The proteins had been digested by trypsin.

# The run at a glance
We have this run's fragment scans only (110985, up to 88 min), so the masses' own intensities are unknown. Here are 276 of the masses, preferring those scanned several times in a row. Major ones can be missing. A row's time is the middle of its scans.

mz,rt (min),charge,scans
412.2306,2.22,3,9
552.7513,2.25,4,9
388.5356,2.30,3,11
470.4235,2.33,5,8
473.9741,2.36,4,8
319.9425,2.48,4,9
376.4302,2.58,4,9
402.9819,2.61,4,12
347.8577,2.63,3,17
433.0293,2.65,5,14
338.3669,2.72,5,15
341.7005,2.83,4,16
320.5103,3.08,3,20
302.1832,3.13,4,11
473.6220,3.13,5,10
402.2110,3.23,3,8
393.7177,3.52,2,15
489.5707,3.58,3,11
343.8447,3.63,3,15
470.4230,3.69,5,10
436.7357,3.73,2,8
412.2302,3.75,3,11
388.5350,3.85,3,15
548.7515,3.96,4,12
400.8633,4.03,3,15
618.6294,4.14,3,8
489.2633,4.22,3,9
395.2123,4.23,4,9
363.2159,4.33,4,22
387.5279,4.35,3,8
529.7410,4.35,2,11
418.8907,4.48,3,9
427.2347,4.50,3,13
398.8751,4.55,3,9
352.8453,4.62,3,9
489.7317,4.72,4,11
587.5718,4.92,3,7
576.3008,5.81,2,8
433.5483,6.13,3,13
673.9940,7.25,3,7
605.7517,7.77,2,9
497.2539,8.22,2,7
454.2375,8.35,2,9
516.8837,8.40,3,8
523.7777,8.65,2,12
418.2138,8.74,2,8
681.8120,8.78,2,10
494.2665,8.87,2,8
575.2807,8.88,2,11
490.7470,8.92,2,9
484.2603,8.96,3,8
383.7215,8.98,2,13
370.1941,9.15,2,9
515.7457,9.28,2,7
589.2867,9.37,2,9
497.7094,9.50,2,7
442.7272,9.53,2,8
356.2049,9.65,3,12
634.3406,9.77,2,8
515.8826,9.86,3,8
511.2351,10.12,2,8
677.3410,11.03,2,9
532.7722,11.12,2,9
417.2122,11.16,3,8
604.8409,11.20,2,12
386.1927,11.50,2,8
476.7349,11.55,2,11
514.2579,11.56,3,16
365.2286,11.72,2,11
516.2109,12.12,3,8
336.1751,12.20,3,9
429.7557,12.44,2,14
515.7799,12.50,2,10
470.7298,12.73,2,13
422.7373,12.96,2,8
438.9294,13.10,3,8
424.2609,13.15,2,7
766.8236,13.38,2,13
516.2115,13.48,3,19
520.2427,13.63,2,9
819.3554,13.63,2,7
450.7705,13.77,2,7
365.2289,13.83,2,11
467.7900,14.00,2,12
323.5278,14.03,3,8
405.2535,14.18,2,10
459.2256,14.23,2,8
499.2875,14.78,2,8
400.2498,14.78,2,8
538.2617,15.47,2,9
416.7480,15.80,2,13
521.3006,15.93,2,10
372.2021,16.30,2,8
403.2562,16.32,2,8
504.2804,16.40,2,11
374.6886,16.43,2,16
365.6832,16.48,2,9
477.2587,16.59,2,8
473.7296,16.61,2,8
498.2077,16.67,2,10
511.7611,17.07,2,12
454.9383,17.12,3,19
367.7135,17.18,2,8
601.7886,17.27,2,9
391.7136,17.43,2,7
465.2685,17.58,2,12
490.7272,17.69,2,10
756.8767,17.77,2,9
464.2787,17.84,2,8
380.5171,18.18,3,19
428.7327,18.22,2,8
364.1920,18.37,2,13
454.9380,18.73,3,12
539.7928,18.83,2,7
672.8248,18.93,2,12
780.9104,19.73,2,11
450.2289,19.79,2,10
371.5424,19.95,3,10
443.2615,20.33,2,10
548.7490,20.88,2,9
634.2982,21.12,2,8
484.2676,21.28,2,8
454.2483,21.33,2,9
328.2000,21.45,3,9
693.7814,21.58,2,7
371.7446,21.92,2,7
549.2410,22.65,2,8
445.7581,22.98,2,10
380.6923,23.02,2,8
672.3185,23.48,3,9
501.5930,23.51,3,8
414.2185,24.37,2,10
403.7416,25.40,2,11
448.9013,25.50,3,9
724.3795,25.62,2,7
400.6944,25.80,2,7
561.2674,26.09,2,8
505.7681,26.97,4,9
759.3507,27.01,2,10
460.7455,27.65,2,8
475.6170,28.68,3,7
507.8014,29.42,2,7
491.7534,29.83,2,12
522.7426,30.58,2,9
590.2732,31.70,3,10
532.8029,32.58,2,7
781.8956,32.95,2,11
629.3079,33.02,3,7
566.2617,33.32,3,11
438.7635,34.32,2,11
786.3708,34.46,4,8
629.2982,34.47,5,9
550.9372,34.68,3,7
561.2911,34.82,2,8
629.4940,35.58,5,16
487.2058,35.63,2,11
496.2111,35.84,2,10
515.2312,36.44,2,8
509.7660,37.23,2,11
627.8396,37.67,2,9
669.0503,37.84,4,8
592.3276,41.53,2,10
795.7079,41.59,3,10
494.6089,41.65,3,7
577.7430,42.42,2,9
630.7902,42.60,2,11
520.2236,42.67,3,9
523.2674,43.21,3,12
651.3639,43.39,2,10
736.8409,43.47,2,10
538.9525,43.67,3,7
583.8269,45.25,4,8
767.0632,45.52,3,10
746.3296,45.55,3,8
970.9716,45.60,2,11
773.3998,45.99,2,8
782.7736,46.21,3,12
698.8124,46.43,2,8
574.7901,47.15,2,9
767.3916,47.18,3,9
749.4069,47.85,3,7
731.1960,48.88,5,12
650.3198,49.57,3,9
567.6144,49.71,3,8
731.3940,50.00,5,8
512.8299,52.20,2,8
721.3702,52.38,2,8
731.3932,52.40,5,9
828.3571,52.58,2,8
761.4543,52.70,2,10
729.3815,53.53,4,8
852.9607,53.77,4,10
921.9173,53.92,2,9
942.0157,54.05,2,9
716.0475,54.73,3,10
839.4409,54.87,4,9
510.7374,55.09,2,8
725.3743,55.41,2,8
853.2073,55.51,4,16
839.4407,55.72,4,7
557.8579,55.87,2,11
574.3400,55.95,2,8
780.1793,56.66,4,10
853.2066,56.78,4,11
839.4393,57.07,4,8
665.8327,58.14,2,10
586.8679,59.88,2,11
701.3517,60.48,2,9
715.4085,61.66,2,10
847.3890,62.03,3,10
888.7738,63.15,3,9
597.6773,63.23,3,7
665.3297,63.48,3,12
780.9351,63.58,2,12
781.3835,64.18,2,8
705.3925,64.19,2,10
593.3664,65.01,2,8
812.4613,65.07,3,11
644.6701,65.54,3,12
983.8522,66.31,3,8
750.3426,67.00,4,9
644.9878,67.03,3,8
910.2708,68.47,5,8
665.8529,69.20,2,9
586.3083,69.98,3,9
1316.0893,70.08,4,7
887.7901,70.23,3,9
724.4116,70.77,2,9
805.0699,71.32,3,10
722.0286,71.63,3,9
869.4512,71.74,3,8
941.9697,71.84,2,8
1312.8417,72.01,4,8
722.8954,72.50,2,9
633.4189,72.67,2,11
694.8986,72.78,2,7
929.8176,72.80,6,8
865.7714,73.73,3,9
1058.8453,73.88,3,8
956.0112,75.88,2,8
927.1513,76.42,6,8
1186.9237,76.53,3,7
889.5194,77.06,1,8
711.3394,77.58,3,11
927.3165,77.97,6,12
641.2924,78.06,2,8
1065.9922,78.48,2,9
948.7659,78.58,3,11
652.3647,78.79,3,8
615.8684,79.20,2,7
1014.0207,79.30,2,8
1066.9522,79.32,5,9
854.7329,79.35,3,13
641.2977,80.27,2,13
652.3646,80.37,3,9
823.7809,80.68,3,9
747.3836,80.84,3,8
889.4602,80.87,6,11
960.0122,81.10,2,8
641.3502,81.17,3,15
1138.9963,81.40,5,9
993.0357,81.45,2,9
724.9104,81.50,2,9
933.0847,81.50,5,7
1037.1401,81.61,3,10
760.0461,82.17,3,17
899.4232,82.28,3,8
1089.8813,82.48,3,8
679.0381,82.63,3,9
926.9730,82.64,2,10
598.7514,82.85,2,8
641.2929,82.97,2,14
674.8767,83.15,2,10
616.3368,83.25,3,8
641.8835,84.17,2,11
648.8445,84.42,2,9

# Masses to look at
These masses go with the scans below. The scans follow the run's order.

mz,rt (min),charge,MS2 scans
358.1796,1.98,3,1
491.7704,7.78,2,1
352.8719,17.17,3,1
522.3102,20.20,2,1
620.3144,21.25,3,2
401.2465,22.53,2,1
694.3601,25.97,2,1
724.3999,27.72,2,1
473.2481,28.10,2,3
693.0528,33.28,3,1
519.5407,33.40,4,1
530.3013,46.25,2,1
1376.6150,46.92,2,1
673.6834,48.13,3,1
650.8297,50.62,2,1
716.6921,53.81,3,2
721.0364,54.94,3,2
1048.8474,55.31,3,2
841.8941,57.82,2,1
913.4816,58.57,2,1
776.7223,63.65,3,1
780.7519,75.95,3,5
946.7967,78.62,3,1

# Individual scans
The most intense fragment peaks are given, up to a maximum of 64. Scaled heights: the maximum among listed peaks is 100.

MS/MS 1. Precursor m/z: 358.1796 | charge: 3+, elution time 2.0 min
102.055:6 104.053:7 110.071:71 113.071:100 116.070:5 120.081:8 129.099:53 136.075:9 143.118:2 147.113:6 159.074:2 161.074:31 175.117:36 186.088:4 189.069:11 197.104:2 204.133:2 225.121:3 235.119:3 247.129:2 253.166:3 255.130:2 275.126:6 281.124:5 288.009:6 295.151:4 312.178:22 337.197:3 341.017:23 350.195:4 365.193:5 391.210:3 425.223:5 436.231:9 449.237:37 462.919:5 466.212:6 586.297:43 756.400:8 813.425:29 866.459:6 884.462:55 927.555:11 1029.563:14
Marked peaks:
mz,ion
175.117,y1
312.178,y2
449.237,y3
225.121,y3 2+
586.297,y4
350.195,y5 2+
756.400,y6
813.425,y7
884.462,y8
189.069,b2
295.151,y2-NH3
161.074,a2
186.088,internal AGG
247.129,internal HH-CO
275.126,internal HH
365.193,internal GGLH
104.053,imm. M
110.071,imm. H
Candidate sequences:
  GMAGGLHHHR | secure

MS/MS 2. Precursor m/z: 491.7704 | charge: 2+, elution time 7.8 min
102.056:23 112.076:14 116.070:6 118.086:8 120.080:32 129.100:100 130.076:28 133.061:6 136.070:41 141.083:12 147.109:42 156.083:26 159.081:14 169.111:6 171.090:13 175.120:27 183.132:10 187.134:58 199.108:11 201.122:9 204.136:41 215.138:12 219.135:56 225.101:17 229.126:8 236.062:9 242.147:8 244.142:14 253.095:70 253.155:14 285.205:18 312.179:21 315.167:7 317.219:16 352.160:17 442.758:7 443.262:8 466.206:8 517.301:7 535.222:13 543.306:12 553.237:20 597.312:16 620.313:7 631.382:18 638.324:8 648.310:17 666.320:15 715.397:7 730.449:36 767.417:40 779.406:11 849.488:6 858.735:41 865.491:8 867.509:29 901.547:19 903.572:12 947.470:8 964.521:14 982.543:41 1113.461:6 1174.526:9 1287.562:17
Marked peaks:
mz,ion
204.136,y2
317.219,y3
631.382,y6
730.449,y7
867.509,y8
253.095,b2
352.160,b3
466.206,b4
553.237,b5
666.320,b6
779.406,b7
849.488,y8-H2O
535.222,b5-H2O
648.310,b6-H2O
225.101,a2
638.324,a6
315.167,internal NSL
Candidate sequences:
  DHVNSLLGK | secure

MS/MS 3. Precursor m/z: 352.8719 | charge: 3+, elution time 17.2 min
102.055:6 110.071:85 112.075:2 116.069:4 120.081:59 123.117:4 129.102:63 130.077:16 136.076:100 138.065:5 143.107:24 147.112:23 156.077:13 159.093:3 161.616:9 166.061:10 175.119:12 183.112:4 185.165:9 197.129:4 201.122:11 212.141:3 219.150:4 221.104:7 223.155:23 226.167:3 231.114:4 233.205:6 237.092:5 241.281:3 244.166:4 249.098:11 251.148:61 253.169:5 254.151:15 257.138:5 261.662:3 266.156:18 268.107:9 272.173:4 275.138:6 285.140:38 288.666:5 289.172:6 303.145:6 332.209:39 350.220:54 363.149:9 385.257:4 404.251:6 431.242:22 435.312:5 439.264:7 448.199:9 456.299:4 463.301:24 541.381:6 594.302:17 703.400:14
Marked peaks:
mz,ion
147.112,y1
431.242,y3
594.302,y4
251.148,b2
350.220,b3
463.301,b4
129.102,y1-H2O
332.209,b3-H2O
223.155,a2
448.199,internal YFH
110.071,imm. H
120.081,imm. F
136.076,imm. Y
Candidate sequences:
  HLVLYFHK | probable

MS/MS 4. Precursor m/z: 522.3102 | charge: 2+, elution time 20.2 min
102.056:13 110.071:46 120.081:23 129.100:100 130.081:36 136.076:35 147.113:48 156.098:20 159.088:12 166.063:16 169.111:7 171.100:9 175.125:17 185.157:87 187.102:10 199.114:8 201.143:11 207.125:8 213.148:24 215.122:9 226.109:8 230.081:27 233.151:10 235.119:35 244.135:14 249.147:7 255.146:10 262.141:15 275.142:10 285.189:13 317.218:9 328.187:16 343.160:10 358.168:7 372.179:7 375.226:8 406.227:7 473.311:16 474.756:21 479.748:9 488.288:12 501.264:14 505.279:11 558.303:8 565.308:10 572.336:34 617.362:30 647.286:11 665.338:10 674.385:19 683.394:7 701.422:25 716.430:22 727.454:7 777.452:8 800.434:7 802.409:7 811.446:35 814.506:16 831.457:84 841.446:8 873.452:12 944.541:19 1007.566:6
Marked peaks:
mz,ion
147.113,y1
617.362,y6
716.430,y7
831.457,y8
944.541,y9
328.187,b3
Candidate sequences:
  VLDVSQAAIK | secure

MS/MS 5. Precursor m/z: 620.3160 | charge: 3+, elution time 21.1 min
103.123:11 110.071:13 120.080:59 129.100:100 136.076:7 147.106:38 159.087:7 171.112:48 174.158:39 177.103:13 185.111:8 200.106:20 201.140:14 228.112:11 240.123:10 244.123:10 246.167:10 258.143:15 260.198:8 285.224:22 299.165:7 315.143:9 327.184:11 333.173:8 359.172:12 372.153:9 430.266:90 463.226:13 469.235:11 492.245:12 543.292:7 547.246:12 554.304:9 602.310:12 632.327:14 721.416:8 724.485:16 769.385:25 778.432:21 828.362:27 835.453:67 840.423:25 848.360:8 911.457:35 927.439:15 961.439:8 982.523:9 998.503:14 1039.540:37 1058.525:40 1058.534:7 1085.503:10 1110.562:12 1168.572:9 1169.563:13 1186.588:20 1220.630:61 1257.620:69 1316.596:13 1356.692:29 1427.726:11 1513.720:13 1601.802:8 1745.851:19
Marked peaks:
mz,ion
430.266,y4
632.327,y6
769.385,y7
840.423,y8
911.457,y9
1058.525,y10
1186.588,y11
1257.620,y12
1356.692,y13
1427.726,y14
1601.802,y16
1745.851,y18
171.112,b2
258.143,b3
602.310,b7
1168.572,y11-H2O
1169.563,y11-NH3
110.071,imm. H
120.080,imm. F
Candidate sequences:
  IGSSSAVAQFAAHSDPSVK | secure

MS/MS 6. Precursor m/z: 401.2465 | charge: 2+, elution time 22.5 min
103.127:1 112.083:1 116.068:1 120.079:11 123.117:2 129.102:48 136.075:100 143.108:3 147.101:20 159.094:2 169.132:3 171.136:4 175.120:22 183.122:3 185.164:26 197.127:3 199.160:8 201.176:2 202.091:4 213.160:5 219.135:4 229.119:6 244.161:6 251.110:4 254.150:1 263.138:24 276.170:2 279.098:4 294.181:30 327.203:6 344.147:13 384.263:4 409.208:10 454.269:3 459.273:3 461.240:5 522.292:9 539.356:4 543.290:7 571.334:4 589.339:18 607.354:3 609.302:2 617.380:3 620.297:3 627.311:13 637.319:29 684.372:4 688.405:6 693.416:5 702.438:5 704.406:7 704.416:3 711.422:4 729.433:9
Marked peaks:
mz,ion
263.138,y2
461.240,y4
589.339,y5
688.405,y6
213.160,b2
539.356,b5
185.164,a2
120.079,imm. F
Candidate sequences:
  LVKPTPF | uncertain

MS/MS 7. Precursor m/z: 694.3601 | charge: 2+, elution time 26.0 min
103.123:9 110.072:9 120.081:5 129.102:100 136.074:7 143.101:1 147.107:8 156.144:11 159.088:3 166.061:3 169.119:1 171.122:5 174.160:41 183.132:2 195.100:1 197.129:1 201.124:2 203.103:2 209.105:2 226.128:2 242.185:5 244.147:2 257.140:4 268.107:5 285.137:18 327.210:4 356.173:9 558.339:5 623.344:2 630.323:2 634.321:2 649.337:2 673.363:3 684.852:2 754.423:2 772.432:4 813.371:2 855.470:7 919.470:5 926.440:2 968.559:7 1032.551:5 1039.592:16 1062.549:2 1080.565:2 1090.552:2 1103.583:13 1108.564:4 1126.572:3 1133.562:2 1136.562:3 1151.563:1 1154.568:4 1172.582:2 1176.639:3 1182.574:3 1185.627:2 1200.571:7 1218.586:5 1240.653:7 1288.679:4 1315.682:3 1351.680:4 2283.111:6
Marked peaks:
mz,ion
558.339,y5
673.363,y6
772.432,y7
919.470,y8
1032.551,y9
1103.583,y10
1240.653,y11
285.137,b2
356.173,b3
754.423,y7-H2O
855.470,y8-CH4SO
968.559,y9-CH4SO
1039.592,y10-CH4SO
257.140,a2
110.072,imm. H
120.081,imm. F
Candidate sequences:
  FHAIM[Oxidation]VDNGVLR | secure

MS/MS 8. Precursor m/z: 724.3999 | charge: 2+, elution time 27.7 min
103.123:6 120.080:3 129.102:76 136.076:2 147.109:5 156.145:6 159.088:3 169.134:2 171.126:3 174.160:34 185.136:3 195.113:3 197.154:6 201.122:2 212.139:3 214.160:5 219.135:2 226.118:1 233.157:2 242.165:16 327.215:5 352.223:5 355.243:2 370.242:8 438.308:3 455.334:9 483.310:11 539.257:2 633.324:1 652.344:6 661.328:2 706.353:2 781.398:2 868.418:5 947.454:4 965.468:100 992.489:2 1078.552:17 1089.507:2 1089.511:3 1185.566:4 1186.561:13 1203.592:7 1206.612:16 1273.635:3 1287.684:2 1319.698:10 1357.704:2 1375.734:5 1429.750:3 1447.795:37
Marked peaks:
mz,ion
539.257,y5
652.344,y6
868.418,y8
965.468,y9
1078.552,y10
1206.612,y11
1319.698,y12
370.242,b3
947.454,y9-H2O
1447.795,p
136.076,imm. Y
Candidate sequences:
  KLQIPSELGYGSR | secure

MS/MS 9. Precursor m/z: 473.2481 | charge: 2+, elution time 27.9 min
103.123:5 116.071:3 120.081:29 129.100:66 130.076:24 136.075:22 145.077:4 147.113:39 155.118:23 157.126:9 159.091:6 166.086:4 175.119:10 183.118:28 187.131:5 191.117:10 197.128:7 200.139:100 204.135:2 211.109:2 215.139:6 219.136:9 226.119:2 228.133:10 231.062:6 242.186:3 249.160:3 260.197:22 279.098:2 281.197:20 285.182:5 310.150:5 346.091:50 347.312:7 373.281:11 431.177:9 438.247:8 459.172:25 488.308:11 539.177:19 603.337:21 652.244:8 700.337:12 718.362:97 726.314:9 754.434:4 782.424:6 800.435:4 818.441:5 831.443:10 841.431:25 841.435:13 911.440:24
Marked peaks:
mz,ion
147.113,y1
260.197,y2
373.281,y3
488.308,y4
603.337,y5
718.362,y6
831.443,y7
228.133,b2
242.186,y2-H2O
211.109,b2-NH3
200.139,a2
346.091,internal DDD
459.172,internal IDDD
Candidate sequences:
  NIDDDLLK | secure

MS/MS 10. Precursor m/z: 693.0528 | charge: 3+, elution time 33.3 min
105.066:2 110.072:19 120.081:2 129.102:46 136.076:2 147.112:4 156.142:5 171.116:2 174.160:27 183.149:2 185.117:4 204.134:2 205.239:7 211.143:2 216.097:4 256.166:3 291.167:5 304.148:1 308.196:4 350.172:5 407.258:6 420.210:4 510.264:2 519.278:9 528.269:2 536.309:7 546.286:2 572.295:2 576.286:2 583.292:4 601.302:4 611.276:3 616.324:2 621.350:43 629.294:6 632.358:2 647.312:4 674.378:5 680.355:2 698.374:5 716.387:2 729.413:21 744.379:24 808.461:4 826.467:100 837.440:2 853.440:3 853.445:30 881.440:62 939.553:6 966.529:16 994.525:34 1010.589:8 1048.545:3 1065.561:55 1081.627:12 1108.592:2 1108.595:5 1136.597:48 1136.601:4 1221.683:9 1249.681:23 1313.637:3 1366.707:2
Marked peaks:
mz,ion
147.112,y1
204.134,y2
291.167,y3
420.210,y4
519.278,y5
632.358,y6
729.413,y7
826.467,y8
939.553,y9
1010.589,y10
1081.627,y11
216.097,b2
616.324,b5
744.379,b6
881.440,b7
994.525,b8
1065.561,b9
1136.597,b10
1249.681,b11
129.102,y1-H2O
808.461,y8-H2O
716.387,a6
853.445,a7
966.529,a8
1108.595,a10
1221.683,a11
183.149,internal LP-CO
211.143,internal LP
256.166,internal LAA
308.196,internal LPP
536.309,internal PPLVE
110.072,imm. H
120.081,imm. F
Candidate sequences:
  SQFRPQHLAALPPLVESGK with an M+2 precursor | secure

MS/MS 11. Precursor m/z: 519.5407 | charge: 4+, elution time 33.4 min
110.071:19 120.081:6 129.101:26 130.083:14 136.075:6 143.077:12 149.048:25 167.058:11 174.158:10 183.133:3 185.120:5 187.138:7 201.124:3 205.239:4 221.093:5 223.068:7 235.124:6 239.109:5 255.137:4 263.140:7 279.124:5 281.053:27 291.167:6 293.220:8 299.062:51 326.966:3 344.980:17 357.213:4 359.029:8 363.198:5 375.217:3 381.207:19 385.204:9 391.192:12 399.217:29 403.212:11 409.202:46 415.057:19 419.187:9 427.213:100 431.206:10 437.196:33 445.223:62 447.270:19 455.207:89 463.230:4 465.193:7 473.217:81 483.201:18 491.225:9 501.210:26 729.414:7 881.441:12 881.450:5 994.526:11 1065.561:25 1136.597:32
Marked peaks:
mz,ion
291.167,y3
729.414,y7
881.441,b7
994.526,b8
1065.561,b9
1136.597,b10
129.101,y1-H2O
110.071,imm. H
120.081,imm. F
Candidate sequences:
  SQFRPQHLAALPPLVESGK | probable

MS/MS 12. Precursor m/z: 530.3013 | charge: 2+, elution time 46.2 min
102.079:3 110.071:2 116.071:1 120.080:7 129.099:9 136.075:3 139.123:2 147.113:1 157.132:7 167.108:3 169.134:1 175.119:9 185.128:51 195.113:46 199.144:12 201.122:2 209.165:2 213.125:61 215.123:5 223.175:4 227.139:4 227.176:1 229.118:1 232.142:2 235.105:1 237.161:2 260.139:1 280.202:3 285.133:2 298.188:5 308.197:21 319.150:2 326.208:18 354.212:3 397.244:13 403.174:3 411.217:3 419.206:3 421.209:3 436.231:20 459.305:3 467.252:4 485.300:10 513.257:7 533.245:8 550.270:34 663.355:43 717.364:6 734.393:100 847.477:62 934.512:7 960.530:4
Marked peaks:
mz,ion
175.119,y1
232.142,y2
436.231,y4
550.270,y5
663.355,y6
734.393,y7
847.477,y8
934.512,y9
213.125,b2
326.208,b3
397.244,b4
419.206,y4-NH3
533.245,y5-NH3
717.364,y7-NH3
195.113,b2-H2O
308.197,b3-H2O
185.128,a2
201.122,internal SI
120.080,imm. F
Candidate sequences:
  [Delta:H(2)C(2)]-VSIAINGFGR | probable

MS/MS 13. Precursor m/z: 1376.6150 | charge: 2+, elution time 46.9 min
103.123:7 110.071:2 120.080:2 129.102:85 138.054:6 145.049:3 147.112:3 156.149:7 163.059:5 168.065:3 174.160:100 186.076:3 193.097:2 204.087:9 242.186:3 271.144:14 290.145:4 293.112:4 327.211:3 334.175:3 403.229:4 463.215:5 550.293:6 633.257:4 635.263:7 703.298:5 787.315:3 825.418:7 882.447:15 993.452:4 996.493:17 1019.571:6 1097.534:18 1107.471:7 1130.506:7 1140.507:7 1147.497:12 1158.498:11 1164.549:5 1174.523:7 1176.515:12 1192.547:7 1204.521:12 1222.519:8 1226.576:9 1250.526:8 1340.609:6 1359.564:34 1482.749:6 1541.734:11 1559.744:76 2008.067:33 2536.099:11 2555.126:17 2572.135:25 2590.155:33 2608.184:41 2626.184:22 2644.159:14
Marked peaks:
mz,ion
290.145,y2
403.229,y3
550.293,y4
825.418,y7
882.447,y8
996.493,y9
1097.534,y10
1226.576,y11
1559.744,y14
1541.734,y14-H2O
327.211,internal RLG
334.175,internal LGY
463.215,internal LGYE
120.080,imm. F
Candidate sequences:
  GN[Deamidated]NDDNEYLRLGYETNGGAFFLDR with an M+1 precursor | uncertain
  GNN[Deamidated]DDNEYLRLGYETNGGAFFLDR with an M+1 precursor | outside chance
  GNNDDN[Deamidated]EYLRLGYETNGGAFFLDR with an M+1 precursor | outside chance
  GNNDDNEYLRLGYETNGGAFFLDR with an M+2 precursor | outside chance
Either deamidation, or the instrument picked a heavier isotope.

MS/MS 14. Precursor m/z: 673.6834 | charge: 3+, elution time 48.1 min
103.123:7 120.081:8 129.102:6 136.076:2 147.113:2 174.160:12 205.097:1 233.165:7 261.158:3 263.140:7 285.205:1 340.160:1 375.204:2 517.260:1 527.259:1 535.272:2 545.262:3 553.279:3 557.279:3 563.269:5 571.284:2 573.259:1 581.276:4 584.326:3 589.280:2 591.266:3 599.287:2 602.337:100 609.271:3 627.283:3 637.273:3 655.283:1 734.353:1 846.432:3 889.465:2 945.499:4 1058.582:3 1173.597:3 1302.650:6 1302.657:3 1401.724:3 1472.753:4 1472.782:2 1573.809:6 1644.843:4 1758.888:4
Marked peaks:
mz,ion
147.113,y1
589.280,y5
945.499,y8
1058.582,y9
1302.650,y11
1401.724,y12
1472.753,y13
1573.809,y14
1644.843,y15
1758.888,y16
261.158,b2
375.204,b3
846.432,b8
1173.597,b11
129.102,y1-H2O
233.165,a2
120.081,imm. F
Candidate sequences:
  LFNATAVEDLVTRPTEDK | secure

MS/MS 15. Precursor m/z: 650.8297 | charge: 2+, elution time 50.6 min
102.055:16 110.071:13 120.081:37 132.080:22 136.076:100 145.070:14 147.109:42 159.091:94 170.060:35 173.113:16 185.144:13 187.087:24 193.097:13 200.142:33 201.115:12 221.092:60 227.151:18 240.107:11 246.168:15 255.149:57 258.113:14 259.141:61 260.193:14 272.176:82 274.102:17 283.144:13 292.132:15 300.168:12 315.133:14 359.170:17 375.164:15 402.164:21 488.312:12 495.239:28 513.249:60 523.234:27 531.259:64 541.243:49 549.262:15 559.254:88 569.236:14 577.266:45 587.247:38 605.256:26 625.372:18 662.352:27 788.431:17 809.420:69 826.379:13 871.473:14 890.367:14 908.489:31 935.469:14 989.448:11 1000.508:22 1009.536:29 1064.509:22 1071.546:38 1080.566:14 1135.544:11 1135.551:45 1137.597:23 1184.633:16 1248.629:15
Marked peaks:
mz,ion
662.352,y5
809.420,y6
908.489,y7
1009.536,y8
1080.566,y9
1137.597,y10
221.092,b2
292.132,b3
375.164,b4-H2O
193.097,a2
102.055,imm. E
120.081,imm. F
136.076,imm. Y
159.091,imm. W
Candidate sequences:
  YGATVFSWELK | secure
Likely also present: WLSGEQLAEM[Oxidation]YHELVK, 3+, precursor 650.32. Ions: y4 488.312, y5 625.372, y6 788.431, y7 935.469, y8 1064.509, y9 1135.544, y10 1248.629

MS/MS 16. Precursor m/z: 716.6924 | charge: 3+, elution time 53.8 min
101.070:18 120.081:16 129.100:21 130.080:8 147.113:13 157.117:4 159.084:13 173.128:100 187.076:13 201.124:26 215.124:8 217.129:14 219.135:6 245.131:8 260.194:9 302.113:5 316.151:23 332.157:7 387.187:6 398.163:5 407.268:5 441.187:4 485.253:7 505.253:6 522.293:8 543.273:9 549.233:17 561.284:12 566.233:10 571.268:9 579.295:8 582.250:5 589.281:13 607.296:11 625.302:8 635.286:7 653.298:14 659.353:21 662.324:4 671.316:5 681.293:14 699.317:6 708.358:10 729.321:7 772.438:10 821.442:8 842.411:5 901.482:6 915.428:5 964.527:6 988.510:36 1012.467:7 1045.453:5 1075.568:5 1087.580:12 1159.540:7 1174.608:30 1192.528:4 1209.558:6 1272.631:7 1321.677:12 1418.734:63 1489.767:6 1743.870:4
Marked peaks:
mz,ion
147.113,y1
260.194,y2
407.268,y3
522.293,y4
659.353,y5
772.438,y6
901.482,y7
988.510,y8
1087.580,y9
1174.608,y10
1321.677,y11
1418.734,y12
1489.767,y13
201.124,b2
316.151,b3
387.187,b4
579.295,y10-NH3 2+
1743.870,y16-H2O
173.128,a2
245.131,internal PF
101.070,imm. Q
120.081,imm. F
Candidate sequences:
  TVDAQGSAPFSVSEIHDFLK | secure

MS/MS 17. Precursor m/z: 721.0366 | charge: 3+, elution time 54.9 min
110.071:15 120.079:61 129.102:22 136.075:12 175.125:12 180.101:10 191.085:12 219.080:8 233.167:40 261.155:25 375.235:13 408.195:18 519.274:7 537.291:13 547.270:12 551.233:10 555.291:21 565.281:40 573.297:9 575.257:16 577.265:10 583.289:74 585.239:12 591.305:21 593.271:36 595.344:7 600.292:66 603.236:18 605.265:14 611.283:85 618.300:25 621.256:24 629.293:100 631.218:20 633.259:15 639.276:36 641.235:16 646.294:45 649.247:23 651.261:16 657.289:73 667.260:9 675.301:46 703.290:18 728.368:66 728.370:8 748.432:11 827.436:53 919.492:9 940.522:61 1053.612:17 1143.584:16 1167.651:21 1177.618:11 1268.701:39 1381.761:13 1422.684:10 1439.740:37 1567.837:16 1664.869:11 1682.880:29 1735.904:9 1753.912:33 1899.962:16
Marked peaks:
mz,ion
375.235,y3
591.305,y5
728.368,y6
827.436,y7
940.522,y8
1053.612,y9
1167.651,y10
1268.701,y11
1381.761,y12
1567.837,y14
1682.880,y15
1753.912,y16
261.155,b2
408.195,b3
573.297,y5-H2O
1664.869,y15-H2O
1735.904,y16-H2O
633.259,b6-H2O
233.167,a2
110.071,imm. H
120.079,imm. F
Candidate sequences:
  FLM[Oxidation]AN[Deamidated]GELTNILVHTDVTR | probable

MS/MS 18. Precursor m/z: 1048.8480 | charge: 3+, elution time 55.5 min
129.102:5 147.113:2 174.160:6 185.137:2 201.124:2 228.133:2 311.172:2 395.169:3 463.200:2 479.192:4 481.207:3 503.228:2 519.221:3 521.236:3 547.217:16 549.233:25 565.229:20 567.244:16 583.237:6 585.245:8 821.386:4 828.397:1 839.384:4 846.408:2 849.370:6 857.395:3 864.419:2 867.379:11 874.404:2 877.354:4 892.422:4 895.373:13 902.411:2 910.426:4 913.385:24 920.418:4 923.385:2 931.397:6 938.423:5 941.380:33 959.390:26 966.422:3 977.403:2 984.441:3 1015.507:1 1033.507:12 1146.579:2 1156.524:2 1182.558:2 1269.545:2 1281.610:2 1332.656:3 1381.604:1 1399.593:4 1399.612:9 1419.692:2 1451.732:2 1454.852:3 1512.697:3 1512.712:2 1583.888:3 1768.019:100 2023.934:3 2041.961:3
Marked peaks:
mz,ion
147.113,y1
1033.507,y9
1146.579,y10
1332.656,y12
1419.692,y13
828.397,b7
1156.524,b10
1399.612,b12
1512.697,b13
129.102,y1-H2O
1381.604,b12-H2O
201.124,a2
Candidate sequences:
  DIGLEYHQEANEIVISGEIPDITTEETK with an M+1 precursor | probable

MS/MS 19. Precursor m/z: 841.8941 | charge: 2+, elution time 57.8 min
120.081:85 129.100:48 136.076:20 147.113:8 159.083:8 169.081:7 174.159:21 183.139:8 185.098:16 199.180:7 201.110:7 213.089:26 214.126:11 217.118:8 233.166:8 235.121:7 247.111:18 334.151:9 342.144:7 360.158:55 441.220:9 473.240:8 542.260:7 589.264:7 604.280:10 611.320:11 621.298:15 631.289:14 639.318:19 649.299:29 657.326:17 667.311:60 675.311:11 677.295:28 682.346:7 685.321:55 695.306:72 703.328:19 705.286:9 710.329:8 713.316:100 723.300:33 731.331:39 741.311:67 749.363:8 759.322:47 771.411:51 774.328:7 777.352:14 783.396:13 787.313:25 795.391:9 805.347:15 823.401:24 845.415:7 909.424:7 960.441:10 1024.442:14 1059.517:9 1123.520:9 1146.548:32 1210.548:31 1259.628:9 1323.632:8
Marked peaks:
mz,ion
147.113,y1
441.220,y3
604.280,y4
675.311,y5
909.424,y7
1024.442,y8
1123.520,y9
1210.548,y10
1323.632,y11
213.089,b2
360.158,b3
473.240,b4
611.320,y5-CH4SO
1059.517,y9-CH4SO
1146.548,y10-CH4SO
1259.628,y11-CH4SO
342.144,b3-H2O
542.260,b5-H2O
120.081,imm. F
136.076,imm. Y
Candidate sequences:
  DPFISVDYAAYM[Oxidation]FK | secure

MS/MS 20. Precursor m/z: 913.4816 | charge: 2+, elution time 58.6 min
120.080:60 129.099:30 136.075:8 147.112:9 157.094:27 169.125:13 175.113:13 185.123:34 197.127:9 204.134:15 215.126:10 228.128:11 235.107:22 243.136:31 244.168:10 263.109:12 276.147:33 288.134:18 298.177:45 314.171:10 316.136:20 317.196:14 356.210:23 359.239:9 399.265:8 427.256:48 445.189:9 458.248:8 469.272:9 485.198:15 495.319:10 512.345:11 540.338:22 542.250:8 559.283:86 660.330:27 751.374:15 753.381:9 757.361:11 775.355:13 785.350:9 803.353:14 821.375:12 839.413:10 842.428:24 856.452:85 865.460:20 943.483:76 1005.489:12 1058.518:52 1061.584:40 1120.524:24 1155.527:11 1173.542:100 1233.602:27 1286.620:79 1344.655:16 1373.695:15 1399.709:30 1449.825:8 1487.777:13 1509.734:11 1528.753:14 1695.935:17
Marked peaks:
mz,ion
559.283,y5
660.330,y6
856.452,y8
943.483,y9
1058.518,y10
1173.542,y11
1286.620,y12
1399.709,y13
1528.753,y14
427.256,b4
540.338,b5
542.250,y5-NH3
839.413,y8-NH3
1155.527,y11-H2O
865.460,b8-H2O
512.345,a5
197.127,internal PV
243.136,internal LE
298.177,internal PVT
Candidate sequences:
  ALLELLDDSPVTPGETR | secure

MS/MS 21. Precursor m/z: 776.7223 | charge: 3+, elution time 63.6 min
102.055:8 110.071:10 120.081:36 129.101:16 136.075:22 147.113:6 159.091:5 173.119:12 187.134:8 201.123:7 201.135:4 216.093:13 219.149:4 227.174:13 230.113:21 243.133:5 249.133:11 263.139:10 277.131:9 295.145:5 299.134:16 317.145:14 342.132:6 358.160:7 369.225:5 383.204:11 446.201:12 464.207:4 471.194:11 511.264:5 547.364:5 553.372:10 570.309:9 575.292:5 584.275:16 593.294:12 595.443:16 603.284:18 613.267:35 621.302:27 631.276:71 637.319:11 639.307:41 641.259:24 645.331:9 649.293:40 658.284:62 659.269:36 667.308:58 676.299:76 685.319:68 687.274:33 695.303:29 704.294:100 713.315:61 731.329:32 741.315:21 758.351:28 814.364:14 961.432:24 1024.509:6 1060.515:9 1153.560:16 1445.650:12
Marked peaks:
mz,ion
383.204,y3
511.264,y4
685.319,y6
814.364,y7
961.432,y8
1060.515,y9
227.174,b2
1024.509,b9
1153.560,b10
667.308,y6-H2O
358.160,internal IED
102.055,imm. E
110.071,imm. H
120.081,imm. F
Candidate sequences:
  ILIEDVPDEELVFESSQHNL with an M+2 precursor | probable

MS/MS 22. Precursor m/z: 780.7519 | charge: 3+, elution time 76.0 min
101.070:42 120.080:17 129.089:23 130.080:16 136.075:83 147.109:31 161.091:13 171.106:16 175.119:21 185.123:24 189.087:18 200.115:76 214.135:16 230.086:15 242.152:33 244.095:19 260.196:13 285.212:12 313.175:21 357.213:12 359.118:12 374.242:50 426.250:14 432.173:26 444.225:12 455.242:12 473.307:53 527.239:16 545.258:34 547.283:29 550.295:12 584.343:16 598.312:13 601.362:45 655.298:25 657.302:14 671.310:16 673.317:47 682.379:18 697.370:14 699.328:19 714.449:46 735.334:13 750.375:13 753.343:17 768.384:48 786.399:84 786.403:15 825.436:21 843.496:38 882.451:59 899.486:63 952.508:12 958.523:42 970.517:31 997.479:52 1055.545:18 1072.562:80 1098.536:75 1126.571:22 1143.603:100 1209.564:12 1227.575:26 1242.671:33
Marked peaks:
mz,ion
260.196,y2
374.242,y3
473.307,y4
601.362,y5
714.449,y6
843.496,y7
958.523,y8
1072.562,y9
1143.603,y10
1242.671,y11
189.087,b2
432.173,b4
545.258,b5
673.317,b6
786.399,b7
899.486,b8
970.517,b9
357.213,y3-NH3
584.343,y5-NH3
1055.545,y9-NH3
1126.571,y10-NH3
527.239,b5-H2O
655.298,b6-H2O
768.384,b7-H2O
882.451,b8-NH3
952.508,b9-H2O
161.091,a2
242.152,internal QL
244.095,internal DQ
359.118,internal NDE
101.070,imm. Q
Candidate sequences:
  TSDQLQLLAQVANDELQVNIK | secure

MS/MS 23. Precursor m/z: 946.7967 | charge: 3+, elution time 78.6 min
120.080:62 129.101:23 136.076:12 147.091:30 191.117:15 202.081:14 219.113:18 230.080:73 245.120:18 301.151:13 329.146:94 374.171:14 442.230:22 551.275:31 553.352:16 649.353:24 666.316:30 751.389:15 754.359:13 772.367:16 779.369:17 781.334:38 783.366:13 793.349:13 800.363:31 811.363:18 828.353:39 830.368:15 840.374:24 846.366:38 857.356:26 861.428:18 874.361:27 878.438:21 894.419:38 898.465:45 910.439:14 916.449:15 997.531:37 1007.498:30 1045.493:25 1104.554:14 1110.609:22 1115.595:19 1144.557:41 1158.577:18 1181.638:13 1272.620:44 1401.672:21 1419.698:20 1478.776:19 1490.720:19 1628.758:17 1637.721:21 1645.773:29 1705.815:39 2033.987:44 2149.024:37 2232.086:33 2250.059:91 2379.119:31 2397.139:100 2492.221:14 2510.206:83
Marked peaks:
mz,ion
551.275,y5
666.316,y6
781.334,y7
894.419,y8
1007.498,y9
1144.557,y10
1272.620,y11
1490.720,y13
1705.815,y15
2033.987,y18
2149.024,y19
2250.059,y20
2397.139,y21
2510.206,y22
230.080,b2
329.146,b3
442.230,b4
1419.698,b13
916.449,b16 2+
245.120,y2-NH3
2232.086,y20-H2O
2379.119,y21-H2O
2492.221,y22-H2O
1401.672,b13-H2O
202.081,a2
301.151,a3
191.117,internal AF-CO
219.113,internal AF
120.080,imm. F
Candidate sequences:
  NDVLFTDSQLSQAFQHIIDDSTTSR | probable

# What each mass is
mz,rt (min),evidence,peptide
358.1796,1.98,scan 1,GMAGGLHHHR
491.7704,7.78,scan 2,DHVNSLLGK
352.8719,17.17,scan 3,HLVLYFHK
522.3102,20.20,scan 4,VLDVSQAAIK
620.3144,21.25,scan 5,IGSSSAVAQFAAHSDPSVK
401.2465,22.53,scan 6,LVKPTPF (uncertain)
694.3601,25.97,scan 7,FHAIM[Oxidation]VDNGVLR
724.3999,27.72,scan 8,KLQIPSELGYGSR
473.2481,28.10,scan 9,NIDDDLLK
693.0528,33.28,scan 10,SQFRPQHLAALPPLVESGK with an M+2 precursor
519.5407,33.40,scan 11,SQFRPQHLAALPPLVESGK
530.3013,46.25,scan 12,[Delta:H(2)C(2)]-VSIAINGFGR
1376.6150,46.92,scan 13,GN[Deamidated]NDDNEYLRLGYETNGGAFFLDR with an M+1 precursor (uncertain)
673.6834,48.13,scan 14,LFNATAVEDLVTRPTEDK
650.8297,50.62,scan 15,YGATVFSWELK
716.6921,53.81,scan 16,TVDAQGSAPFSVSEIHDFLK
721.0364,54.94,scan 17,FLM[Oxidation]AN[Deamidated]GELTNILVHTDVTR
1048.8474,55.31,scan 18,DIGLEYHQEANEIVISGEIPDITTEETK with an M+1 precursor
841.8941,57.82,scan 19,DPFISVDYAAYM[Oxidation]FK
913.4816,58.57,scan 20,ALLELLDDSPVTPGETR
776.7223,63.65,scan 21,ILIEDVPDEELVFESSQHNL with an M+2 precursor
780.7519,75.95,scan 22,TSDQLQLLAQVANDELQVNIK
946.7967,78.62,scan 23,NDVLFTDSQLSQAFQHIIDDSTTSR